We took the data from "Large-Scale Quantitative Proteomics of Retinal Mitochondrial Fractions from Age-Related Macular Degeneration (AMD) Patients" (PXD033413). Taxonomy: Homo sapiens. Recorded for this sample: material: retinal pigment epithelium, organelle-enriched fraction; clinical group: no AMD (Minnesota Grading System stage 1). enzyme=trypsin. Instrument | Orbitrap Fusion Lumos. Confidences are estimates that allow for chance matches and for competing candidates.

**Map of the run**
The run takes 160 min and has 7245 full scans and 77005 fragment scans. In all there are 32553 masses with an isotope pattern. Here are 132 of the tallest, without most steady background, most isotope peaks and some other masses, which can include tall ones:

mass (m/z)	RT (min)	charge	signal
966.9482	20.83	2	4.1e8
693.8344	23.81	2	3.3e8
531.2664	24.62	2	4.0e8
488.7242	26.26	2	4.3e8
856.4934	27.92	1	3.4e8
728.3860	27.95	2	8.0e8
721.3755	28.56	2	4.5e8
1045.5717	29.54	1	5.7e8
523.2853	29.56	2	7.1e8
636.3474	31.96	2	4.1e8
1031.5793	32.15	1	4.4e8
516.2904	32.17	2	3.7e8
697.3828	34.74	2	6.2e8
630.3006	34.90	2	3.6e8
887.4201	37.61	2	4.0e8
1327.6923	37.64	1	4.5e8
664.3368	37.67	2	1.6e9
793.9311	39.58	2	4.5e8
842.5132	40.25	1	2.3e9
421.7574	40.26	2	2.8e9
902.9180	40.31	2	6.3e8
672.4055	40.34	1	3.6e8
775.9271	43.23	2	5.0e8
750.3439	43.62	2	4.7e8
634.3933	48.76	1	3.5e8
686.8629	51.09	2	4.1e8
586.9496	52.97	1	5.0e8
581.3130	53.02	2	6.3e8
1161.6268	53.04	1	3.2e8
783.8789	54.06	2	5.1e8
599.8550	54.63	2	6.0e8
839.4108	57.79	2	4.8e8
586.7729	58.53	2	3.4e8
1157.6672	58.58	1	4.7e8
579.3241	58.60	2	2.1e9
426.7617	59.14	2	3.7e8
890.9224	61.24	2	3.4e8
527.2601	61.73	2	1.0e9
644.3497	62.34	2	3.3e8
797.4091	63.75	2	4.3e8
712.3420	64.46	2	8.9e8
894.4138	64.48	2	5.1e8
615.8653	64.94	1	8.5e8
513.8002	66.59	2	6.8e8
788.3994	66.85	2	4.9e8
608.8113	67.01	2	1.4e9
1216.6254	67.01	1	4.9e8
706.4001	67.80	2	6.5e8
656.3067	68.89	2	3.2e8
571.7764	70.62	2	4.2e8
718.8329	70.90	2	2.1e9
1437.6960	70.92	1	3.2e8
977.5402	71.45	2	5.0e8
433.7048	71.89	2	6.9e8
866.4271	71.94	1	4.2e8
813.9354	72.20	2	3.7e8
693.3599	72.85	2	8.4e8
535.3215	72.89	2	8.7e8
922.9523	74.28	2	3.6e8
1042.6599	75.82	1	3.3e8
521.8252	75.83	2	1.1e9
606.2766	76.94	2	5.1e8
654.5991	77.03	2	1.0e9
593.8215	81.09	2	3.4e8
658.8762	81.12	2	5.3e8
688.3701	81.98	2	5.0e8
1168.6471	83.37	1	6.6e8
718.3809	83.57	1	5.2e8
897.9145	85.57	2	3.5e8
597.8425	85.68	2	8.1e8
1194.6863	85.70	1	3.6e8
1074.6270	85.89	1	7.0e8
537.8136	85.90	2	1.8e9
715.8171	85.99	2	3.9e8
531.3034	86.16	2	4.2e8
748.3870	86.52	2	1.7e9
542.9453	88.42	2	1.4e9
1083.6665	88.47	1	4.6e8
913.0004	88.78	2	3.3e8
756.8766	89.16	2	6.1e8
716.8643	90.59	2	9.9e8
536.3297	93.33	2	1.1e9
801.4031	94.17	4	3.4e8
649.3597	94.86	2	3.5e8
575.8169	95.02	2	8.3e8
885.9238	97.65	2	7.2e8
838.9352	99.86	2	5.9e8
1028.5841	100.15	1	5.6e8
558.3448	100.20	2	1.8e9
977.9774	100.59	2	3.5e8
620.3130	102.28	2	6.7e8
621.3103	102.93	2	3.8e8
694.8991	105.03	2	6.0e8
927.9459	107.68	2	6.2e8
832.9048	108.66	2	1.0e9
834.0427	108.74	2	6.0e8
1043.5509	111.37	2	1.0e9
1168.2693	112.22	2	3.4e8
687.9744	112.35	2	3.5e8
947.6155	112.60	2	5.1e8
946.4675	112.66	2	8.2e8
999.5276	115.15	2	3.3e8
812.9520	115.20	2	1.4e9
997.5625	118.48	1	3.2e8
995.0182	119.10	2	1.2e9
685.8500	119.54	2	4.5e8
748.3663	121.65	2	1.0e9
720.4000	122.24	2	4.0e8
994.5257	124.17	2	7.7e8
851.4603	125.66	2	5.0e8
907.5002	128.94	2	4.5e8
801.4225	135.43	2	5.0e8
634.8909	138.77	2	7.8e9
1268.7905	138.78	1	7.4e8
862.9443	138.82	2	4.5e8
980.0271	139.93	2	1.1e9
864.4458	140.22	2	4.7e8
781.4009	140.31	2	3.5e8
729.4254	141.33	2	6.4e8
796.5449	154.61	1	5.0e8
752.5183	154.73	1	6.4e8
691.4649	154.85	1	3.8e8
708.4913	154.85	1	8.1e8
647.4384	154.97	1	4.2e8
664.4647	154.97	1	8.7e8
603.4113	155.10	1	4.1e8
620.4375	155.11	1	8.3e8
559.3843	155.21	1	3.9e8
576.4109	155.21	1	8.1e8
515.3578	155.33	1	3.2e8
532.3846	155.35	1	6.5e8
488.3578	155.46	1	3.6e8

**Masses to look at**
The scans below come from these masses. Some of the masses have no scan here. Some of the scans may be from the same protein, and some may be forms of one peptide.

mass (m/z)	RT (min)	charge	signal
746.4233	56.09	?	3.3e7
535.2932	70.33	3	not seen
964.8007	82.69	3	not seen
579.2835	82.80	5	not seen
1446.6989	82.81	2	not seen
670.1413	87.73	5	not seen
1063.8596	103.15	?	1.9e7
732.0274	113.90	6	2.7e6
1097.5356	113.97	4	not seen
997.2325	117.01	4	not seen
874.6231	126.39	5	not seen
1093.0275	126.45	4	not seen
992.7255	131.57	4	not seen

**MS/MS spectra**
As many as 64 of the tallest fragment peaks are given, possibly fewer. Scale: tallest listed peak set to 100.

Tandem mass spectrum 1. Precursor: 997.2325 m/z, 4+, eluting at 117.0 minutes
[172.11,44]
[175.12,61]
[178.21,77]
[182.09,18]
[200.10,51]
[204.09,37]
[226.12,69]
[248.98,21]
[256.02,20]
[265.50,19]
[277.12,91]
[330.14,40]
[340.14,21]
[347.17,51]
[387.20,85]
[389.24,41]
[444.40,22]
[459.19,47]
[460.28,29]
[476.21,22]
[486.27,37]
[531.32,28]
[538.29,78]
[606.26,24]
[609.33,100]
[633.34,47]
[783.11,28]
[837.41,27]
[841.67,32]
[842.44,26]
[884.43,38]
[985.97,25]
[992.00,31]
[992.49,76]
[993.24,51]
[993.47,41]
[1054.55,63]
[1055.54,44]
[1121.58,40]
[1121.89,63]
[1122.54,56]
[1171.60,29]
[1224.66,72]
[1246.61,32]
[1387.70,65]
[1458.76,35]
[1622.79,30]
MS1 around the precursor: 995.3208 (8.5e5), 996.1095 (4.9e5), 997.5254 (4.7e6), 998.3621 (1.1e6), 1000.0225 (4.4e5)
Candidate: QAFEFPQINYQKYC(cam)GKPYTYAYGLGLNHFVPDR at M+1, probability 0.90
Source protein: Retinoid isomerohydrolase (RPE65, Q16518)
Interpreted peaks:
FE internal 277.12
y3 387.20
precursor-H2O⁴⁺ 992.49
y11 1224.66
PQ internal 226.12
y12 1387.70
y9 1054.55
y1 175.12
b2 200.10
b3 347.17
b4-NH3 459.19
y5 633.34
a2 172.11
b16-NH3²⁺ 993.47
b3-NH3 330.14
y7 884.43
y4 486.27
y13 1458.76
y17²⁺ 992.00
b5-NH3 606.26
b4 476.21
b2-H2O 182.09

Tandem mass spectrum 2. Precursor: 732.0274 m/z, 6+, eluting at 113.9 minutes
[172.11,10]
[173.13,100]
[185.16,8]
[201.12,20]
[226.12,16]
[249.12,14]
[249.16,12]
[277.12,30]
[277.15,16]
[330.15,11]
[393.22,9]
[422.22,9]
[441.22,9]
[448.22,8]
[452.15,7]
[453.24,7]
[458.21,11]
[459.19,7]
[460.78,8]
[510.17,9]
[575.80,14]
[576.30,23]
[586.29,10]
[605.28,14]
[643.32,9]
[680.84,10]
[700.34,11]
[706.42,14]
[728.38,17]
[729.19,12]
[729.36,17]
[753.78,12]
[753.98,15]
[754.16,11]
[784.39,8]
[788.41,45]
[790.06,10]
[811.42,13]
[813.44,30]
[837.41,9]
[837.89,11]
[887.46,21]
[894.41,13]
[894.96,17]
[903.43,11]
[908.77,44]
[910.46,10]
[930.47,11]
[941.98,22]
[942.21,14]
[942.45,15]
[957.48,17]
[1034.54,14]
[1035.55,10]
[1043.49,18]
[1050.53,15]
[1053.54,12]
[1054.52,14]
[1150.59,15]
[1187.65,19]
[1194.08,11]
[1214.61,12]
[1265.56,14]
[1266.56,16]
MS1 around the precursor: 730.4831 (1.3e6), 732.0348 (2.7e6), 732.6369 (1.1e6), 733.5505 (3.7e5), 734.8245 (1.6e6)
Candidate: QAFEFPQINYQKYC(cam)GKPYTYAYGLGLNHFVPDRLC(cam)K at M+1, probability 0.85; alternatively anything else, probability 0.15
Source protein: Retinoid isomerohydrolase (RPE65, Q16518)
Interpreted peaks:
y6 788.41
y14²⁺ 813.44
y7 887.46
y12²⁺ 728.38
y15²⁺ 894.96
b5-H2O 605.28
y8 1034.54
y18-H2O²⁺ 1053.54
b4-H2O 458.21
b3-NH3 330.15
y16²⁺ 930.47
y23³⁺ 910.46
a2 172.11
y9²⁺ 586.29
y10²⁺ 643.32
b4-NH3 459.19

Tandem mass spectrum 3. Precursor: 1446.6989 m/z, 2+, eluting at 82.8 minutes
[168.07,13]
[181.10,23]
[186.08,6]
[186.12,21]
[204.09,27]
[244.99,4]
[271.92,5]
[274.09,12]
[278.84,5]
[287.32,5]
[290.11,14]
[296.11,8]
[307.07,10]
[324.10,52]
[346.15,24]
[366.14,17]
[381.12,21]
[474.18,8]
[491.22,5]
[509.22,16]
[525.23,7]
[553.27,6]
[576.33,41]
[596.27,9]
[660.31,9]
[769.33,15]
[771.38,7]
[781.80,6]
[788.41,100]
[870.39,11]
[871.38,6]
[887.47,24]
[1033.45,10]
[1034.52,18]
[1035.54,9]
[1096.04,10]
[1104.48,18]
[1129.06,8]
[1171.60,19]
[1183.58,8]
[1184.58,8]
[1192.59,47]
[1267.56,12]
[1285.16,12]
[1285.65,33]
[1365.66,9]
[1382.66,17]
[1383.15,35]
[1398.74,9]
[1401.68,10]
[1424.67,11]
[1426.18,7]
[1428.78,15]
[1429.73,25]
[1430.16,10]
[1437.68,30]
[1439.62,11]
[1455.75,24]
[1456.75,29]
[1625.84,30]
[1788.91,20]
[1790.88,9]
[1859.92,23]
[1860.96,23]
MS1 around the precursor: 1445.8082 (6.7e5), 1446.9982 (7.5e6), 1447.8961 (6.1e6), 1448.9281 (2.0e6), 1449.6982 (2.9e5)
Candidate: YC(cam)GKPYTYAYGLGLNHFVPDRLC(cam)K, probability 0.99
Source protein: Retinoid isomerohydrolase (RPE65, Q16518)
Interpreted peaks:
y6 788.41
b2 324.10
y20²⁺ 1192.59
y4 576.33
y10 1285.65
precursor-H2O²⁺ 1437.68
y14 1625.84
y12+i 1456.75
y12 1455.75
C(cam)GK internal 346.15
y7 887.47
y16 1859.92
GK internal 186.12
b3 381.12
y15 1788.91
y9 1171.60
b9 1104.48
b4 509.22
b6 769.33
y2-NH3 290.11
y22²⁺ 1285.16
b10 1267.56
b7 870.39
b8 1033.45
PYTYA internal 596.27
y11 1398.74
a2 296.11
y20-H2O²⁺ 1183.58
PYTY internal 525.23
y6-NH3 771.38
b4-H2O 491.22

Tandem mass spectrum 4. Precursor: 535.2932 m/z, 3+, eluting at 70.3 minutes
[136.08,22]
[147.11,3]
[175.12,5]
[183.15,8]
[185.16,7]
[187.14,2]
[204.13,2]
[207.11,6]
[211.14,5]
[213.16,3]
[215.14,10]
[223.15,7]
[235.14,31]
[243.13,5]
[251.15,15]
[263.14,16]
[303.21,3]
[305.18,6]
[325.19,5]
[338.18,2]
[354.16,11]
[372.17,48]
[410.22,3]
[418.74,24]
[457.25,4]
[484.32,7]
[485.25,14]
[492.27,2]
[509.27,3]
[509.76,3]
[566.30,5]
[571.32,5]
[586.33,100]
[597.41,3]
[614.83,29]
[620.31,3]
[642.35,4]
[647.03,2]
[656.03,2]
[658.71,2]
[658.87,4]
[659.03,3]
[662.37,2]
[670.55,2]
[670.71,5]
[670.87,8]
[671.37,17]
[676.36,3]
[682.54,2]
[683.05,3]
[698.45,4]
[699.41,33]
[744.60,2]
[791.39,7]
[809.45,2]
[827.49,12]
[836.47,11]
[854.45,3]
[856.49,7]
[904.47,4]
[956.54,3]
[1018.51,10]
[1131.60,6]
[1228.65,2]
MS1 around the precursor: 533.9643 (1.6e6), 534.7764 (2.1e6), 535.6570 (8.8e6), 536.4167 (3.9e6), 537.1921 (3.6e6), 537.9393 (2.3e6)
Candidate: YVLPLNIDK(cam)ADTGK, probability 0.60; alternatively YVLPLNIDKAD(cam)TGK, probability 0.10; alternatively anything else, probability 0.30
The site of the modification is ambiguous.
Source protein: Retinoid isomerohydrolase (RPE65, Q16518), if the peptide is right
Interpreted peaks (first sequence):
a2 235.14
y11²⁺ 614.83
imm Y 136.08
y12²⁺ 671.37
b2 263.14
y9 1018.51
y7 791.39
y3 305.18
y10 1131.60
PLN internal 325.19
y10²⁺ 566.30
y8 904.47
y9²⁺ 509.76
y11³⁺ 410.22
y6 676.36
y1 147.11
y11 1228.65
y12-H2O²⁺ 662.37
y2 204.13

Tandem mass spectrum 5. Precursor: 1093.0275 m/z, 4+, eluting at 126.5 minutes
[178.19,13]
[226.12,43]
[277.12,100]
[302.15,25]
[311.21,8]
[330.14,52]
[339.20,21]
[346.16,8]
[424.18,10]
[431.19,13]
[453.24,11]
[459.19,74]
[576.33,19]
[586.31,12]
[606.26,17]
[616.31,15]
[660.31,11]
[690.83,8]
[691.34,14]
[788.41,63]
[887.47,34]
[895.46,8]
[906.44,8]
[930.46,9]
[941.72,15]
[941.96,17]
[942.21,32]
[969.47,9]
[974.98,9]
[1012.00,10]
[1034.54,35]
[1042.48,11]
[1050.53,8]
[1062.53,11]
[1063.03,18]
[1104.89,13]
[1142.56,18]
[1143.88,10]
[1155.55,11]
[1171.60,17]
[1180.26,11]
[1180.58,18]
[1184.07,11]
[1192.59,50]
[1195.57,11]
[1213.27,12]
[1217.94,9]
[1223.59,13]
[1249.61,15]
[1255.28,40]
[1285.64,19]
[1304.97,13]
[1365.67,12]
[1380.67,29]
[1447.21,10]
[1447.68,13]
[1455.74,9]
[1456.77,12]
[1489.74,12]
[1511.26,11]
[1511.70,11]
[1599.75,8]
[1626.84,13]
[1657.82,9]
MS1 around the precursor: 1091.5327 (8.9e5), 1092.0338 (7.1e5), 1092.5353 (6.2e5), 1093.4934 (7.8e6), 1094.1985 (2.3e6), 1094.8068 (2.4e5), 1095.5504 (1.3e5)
Relative to scan 3, the neutral mass is about 1476.70 Da heavier. The peaks in common include that scan's y4, y6, y7, y9, y10, y12 and y20²⁺.
Candidate: (pyro)-QAFEFPQINYQKYC(cam)GKPYTYAYGLGLNHFVPDRLC(cam)K, probability 0.90
Source protein: Retinoid isomerohydrolase (RPE65, Q16518)
Interpreted peaks:
FE internal 277.12
b4 459.19
y6 788.41
b3 330.14
y20²⁺ 1192.59
PQ internal 226.12
y31³⁺ 1255.28
y8 1034.54
y7 887.47
a3 302.15
PQI internal 339.20
y10 1285.64
y4 576.33
y28³⁺ 1142.56
y18²⁺+i 1063.03
b5 606.26
y9 1171.60
PQINY internal 616.31
a4 431.19
y9²⁺ 586.31
y20-NH3²⁺ 1184.07
PQIN internal 453.24
y29³⁺ 1180.26
y18²⁺ 1062.53
y17²⁺ 1012.00
FEF internal 424.18
y12 1455.74
b27²⁺ 1599.75

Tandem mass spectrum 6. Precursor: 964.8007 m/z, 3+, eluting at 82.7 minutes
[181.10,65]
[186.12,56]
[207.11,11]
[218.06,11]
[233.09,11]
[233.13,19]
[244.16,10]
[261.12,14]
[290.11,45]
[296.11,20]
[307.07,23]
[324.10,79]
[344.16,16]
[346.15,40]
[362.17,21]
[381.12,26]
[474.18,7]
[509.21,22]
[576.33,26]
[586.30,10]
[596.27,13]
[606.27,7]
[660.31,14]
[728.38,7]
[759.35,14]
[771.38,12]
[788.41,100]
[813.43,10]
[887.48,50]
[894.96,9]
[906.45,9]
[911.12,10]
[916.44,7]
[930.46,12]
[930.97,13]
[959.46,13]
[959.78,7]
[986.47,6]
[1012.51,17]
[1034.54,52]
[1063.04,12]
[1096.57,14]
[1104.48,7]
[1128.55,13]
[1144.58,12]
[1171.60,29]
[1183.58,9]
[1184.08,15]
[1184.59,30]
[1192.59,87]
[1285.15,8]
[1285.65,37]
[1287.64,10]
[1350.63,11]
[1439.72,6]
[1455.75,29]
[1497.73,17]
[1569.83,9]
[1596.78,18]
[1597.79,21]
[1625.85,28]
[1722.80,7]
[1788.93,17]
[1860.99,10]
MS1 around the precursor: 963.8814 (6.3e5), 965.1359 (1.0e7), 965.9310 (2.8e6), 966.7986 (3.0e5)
The same neutral mass as scan 3, in a different charge state and at about the same time. Shared peaks include scan 3's y7, y9, y10, y12, y14, y15, y20²⁺ and y22²⁺.
Candidate: YC(cam)GKPYTYAYGLGLNHFVPDRLC(cam)K, probability 0.99
Source protein: Retinoid isomerohydrolase (RPE65, Q16518)
Interpreted peaks:
y6 788.41
y20²⁺ 1192.59
b2 324.10
GK internal 186.12
y8 1034.54
y7 887.48
y2-NH3 290.11
C(cam)GK internal 346.15
y10 1285.65
y20-NH3²⁺+i 1184.59
y12 1455.75
y9 1171.60
y14 1625.85
b3 381.12
y4 576.33
b4 509.21
PYT internal 362.17
a2 296.11
PY-CO internal 233.13
y15 1788.93
PYT-H2O internal 344.16
y20-NH3²⁺ 1184.08
PY internal 261.12
PYTYA internal 596.27
y6-NH3 771.38
C(cam)G internal 218.06
y14²⁺ 813.43
y9²⁺ 586.30
y15²⁺ 894.96
y20-H2O²⁺ 1183.58
y22²⁺ 1285.15
y12²⁺ 728.38
b5 606.27
b9 1104.48

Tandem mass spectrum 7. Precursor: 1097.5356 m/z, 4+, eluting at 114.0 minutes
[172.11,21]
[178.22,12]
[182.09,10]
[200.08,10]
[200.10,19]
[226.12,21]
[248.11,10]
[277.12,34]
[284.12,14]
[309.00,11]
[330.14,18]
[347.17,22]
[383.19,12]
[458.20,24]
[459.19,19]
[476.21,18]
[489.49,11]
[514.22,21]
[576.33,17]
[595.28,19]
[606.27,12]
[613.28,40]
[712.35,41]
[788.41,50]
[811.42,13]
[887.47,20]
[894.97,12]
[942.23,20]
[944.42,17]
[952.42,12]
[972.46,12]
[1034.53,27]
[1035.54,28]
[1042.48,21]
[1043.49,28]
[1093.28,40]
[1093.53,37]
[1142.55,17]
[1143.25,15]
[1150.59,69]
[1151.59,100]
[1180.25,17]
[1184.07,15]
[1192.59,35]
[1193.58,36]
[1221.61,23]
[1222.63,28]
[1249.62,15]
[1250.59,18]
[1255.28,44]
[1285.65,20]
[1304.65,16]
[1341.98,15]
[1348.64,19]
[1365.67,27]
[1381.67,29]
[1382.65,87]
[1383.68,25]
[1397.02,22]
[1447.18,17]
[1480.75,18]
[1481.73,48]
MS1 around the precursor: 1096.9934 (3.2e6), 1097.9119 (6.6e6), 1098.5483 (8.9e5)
Candidate: QAFEFPQINYQKYC(cam)GKPYTYAYGLGLNHFVPDRLC(cam)K at M+1, probability 0.90
Source protein: Retinoid isomerohydrolase (RPE65, Q16518)
Interpreted peaks:
y6 788.41
y31³⁺ 1255.28
y20²⁺ 1192.59
y8+i 1035.54
y8 1034.53
b4-H2O 458.20
b3 347.17
a2 172.11
y7 887.47
y10 1285.65
b11-H2O 1348.64
b2 200.10
b4-NH3 459.19
b4 476.21
b3-NH3 330.14
y29³⁺ 1180.25
y4 576.33
y28³⁺ 1142.55
y20-NH3²⁺ 1184.07
y15²⁺ 894.97
b2-H2O 182.09

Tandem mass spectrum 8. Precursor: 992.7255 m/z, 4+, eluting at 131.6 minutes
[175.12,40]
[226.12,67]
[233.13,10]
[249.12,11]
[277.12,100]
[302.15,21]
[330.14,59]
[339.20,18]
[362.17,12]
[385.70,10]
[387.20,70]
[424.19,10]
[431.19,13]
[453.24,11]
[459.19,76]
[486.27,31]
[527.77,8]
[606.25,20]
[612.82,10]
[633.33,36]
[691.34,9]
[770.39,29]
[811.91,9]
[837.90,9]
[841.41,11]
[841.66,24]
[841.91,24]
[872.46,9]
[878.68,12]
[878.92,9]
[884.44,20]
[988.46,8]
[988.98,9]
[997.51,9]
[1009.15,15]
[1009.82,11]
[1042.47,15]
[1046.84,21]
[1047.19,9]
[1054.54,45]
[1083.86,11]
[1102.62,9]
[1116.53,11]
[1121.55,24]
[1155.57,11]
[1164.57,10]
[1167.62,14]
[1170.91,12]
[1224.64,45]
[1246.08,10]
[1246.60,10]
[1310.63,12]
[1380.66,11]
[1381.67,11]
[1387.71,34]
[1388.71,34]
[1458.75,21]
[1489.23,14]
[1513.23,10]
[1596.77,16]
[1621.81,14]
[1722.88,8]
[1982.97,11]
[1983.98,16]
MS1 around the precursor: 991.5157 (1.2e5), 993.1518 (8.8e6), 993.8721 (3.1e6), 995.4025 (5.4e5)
Against scan 5, this peptide measures about 401.21 Da lighter. Recurring here: scan 5's b3, b4 and b5. Moved by the same mass: that scan's y4 to 175.12 (y1 here), y6 to 387.20 (y3 here), y7 to 486.27 (y4 here), y8 to 633.33 (y5 here), y9 to 770.39 (y6 here).
Candidate: (pyro)-QAFEFPQINYQKYC(cam)GKPYTYAYGLGLNHFVPDR, probability 0.99
Source protein: Retinoid isomerohydrolase (RPE65, Q16518)
Interpreted peaks:
FE internal 277.12
b4 459.19
y3 387.20
PQ internal 226.12
b3 330.14
y11 1224.64
y9 1054.54
y1 175.12
y5 633.33
y12+i 1388.71
y12 1387.71
y4 486.27
y6 770.39
y28³⁺ 1121.55
y13 1458.75
a3 302.15
y7 884.44
b5 606.25
PQI internal 339.20
y17+i 1983.98
y10 1167.62
y14 1621.81
a4 431.19
PYT internal 362.17
y20-H2O²⁺ 1155.57
FE-CO internal 249.12
PQIN internal 453.24
y17 1982.97
y20²⁺ 1164.57
y21²⁺ 1246.08
y6²⁺ 385.70
y11²⁺ 612.82
FEF internal 424.19
y8 997.51
y15 1722.88
y9²⁺ 527.77
precursor-NH3⁴⁺ 988.46

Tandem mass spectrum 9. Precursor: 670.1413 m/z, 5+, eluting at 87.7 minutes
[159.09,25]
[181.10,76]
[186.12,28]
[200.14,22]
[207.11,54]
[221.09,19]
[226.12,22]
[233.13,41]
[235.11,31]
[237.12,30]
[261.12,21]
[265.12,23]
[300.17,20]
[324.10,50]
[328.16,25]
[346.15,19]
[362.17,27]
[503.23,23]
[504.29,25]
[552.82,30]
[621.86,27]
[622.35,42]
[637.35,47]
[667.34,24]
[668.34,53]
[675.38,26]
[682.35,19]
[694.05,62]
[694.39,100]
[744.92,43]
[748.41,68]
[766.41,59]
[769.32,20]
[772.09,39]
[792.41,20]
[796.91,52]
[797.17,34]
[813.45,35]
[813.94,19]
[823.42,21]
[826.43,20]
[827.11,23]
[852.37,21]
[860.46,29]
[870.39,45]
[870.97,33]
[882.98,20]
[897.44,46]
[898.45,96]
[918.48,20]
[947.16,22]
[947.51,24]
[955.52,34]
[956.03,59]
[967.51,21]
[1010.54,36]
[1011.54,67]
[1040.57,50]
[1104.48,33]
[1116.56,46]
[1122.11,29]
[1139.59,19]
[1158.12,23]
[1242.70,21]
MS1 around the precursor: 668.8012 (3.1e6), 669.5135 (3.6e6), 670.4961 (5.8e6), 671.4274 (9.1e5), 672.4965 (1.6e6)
Relative to scan 3, the neutral mass is about 454.29 Da heavier. Shared peaks include scan 3's b2, b6, b7 and b9. Moved by the same mass: scan 3's y6 to 1242.70 (y10 here).
Candidate: YC(cam)GKPYTYAYGLGLNHFVPDRLC(cam)KLNVK, probability 0.90
Source protein: Retinoid isomerohydrolase (RPE65, Q16518)
Interpreted peaks:
y18³⁺+i 694.39
y19³⁺ 748.41
y18³⁺ 694.05
y16²⁺+i 956.03
b2 324.10
y18²⁺ 1040.57
y16³⁺ 637.35
b7 870.39
y12²⁺ 744.92
y20³⁺ 772.09
y13²⁺ 813.45
y16²⁺ 955.52
b9 1104.48
y19²⁺ 1122.11
PYT internal 362.17
y10²⁺ 621.86
b7-H2O 852.37
y10 1242.70
b6 769.32
C(cam)GK internal 346.15

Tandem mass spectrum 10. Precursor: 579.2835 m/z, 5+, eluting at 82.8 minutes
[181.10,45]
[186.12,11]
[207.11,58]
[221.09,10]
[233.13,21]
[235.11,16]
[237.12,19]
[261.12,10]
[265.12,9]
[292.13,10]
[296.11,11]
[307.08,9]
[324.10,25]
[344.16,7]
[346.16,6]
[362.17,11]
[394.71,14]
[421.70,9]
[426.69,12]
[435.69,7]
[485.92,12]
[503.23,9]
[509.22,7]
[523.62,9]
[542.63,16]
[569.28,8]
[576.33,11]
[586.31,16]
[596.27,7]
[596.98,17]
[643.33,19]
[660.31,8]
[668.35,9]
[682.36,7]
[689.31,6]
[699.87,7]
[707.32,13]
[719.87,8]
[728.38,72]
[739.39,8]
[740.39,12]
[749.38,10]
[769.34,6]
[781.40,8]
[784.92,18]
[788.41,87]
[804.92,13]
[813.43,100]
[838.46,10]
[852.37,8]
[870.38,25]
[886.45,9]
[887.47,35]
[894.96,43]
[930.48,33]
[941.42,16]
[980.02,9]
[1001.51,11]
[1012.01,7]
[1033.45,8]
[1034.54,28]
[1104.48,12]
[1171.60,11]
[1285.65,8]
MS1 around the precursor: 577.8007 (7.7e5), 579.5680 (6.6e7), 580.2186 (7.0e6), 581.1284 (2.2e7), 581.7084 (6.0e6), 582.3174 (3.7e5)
Same neutral mass as scan 6, at another charge and at about the same time. Shared peaks include that scan's y7, y8, y9, y9²⁺, y10, y12²⁺, y14²⁺ and y15²⁺.
Candidate: YC(cam)GKPYTYAYGLGLNHFVPDRLC(cam)K, probability 0.99
Source protein: Retinoid isomerohydrolase (RPE65, Q16518)
Interpreted peaks:
y14²⁺ 813.43
y6 788.41
y12²⁺ 728.38
YA-CO internal 207.11
y15²⁺ 894.96
y7 887.47
y16²⁺ 930.48
y8 1034.54
b2 324.10
b7 870.38
PY-CO internal 233.13
YT-CO internal 237.12
y10²⁺ 643.33
y13²⁺ 784.92
y15³⁺ 596.98
y14³⁺ 542.63
YA internal 235.11
y9²⁺ 586.31
y6²⁺ 394.71
y14-NH3²⁺ 804.92
y12³⁺ 485.92
b7-H2O²⁺ 426.69
b9 1104.48
y4 576.33
GK internal 186.12
y9 1171.60
PYT internal 362.17
a2 296.11
AYG internal 292.13
YG internal 221.09
PY internal 261.12
y15-NH3²⁺ 886.45
y13³⁺ 523.62
YT internal 265.12
b7-H2O 852.37
y10 1285.65
y12-NH3²⁺ 719.87
b8 1033.45
y17²⁺ 1012.01
b7²⁺ 435.69
PYTYA internal 596.27
y11²⁺ 699.87
PYT-H2O internal 344.16
b4 509.22
b6 769.34
C(cam)GK internal 346.16

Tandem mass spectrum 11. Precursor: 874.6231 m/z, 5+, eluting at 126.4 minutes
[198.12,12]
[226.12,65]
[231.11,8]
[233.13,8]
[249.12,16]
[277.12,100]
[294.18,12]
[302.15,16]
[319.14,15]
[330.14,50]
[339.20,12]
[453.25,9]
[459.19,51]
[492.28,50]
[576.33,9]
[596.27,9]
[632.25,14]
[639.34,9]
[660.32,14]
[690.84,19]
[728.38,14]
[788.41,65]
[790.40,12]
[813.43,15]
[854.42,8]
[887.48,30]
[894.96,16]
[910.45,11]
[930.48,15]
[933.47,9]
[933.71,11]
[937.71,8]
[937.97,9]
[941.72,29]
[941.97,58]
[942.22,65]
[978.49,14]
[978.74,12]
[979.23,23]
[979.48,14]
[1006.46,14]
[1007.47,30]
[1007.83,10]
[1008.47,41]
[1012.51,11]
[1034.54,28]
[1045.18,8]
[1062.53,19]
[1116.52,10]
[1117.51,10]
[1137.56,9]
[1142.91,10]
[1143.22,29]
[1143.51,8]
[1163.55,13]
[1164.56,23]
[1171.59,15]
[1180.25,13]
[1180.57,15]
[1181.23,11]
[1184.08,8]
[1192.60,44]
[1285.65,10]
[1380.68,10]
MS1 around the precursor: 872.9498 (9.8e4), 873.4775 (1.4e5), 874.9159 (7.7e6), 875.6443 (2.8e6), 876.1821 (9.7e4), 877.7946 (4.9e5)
Same neutral mass as scan 5, in a different charge state and at about the same time. Recurring here: scan 5's y6, y7, y8, y9, y10, y18²⁺, y20²⁺ and y29³⁺.
Candidate: (pyro)-QAFEFPQINYQKYC(cam)GKPYTYAYGLGLNHFVPDRLC(cam)K, probability 0.90
Source protein: Retinoid isomerohydrolase (RPE65, Q16518)
Interpreted peaks:
y6 788.41
b4 459.19
b3 330.14
y20²⁺ 1192.60
y7 887.48
y8 1034.54
y18²⁺ 1062.53
y15²⁺ 894.96
a3 302.15
y9 1171.59
y14²⁺ 813.43
y16²⁺ 930.48
y12²⁺ 728.38
y29³⁺ 1180.25
PQI internal 339.20
y23³⁺ 910.45
y10 1285.65
y4 576.33
PQIN internal 453.25
PYTYA internal 596.27
y20-NH3²⁺ 1184.08

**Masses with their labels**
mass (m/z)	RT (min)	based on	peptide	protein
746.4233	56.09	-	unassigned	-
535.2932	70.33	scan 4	YVLPLNIDK(cam)ADTGK (uncertain)	RPE65, if the peptide is right
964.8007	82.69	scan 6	YC(cam)GKPYTYAYGLGLNHFVPDRLC(cam)K	RPE65
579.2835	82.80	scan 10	YC(cam)GKPYTYAYGLGLNHFVPDRLC(cam)K	RPE65
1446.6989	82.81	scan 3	YC(cam)GKPYTYAYGLGLNHFVPDRLC(cam)K	RPE65
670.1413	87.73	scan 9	YC(cam)GKPYTYAYGLGLNHFVPDRLC(cam)KLNVK	RPE65
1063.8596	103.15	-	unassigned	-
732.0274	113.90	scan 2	QAFEFPQINYQKYC(cam)GKPYTYAYGLGLNHFVPDRLC(cam)K at M+1	RPE65
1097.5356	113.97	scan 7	QAFEFPQINYQKYC(cam)GKPYTYAYGLGLNHFVPDRLC(cam)K at M+1	RPE65
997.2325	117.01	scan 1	QAFEFPQINYQKYC(cam)GKPYTYAYGLGLNHFVPDR at M+1	RPE65
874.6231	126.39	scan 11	(pyro)-QAFEFPQINYQKYC(cam)GKPYTYAYGLGLNHFVPDRLC(cam)K	RPE65
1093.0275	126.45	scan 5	(pyro)-QAFEFPQINYQKYC(cam)GKPYTYAYGLGLNHFVPDRLC(cam)K	RPE65
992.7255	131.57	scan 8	(pyro)-QAFEFPQINYQKYC(cam)GKPYTYAYGLGLNHFVPDR	RPE65

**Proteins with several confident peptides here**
- Scans 1, 2, 3, 5, 6, 7, 8, 9, 10 and 11: 4 peptides of Retinoid isomerohydrolase (RPE65, Q16518). These scans cover residues 414-453 of its 533 residues. Scan 4 may belong here too.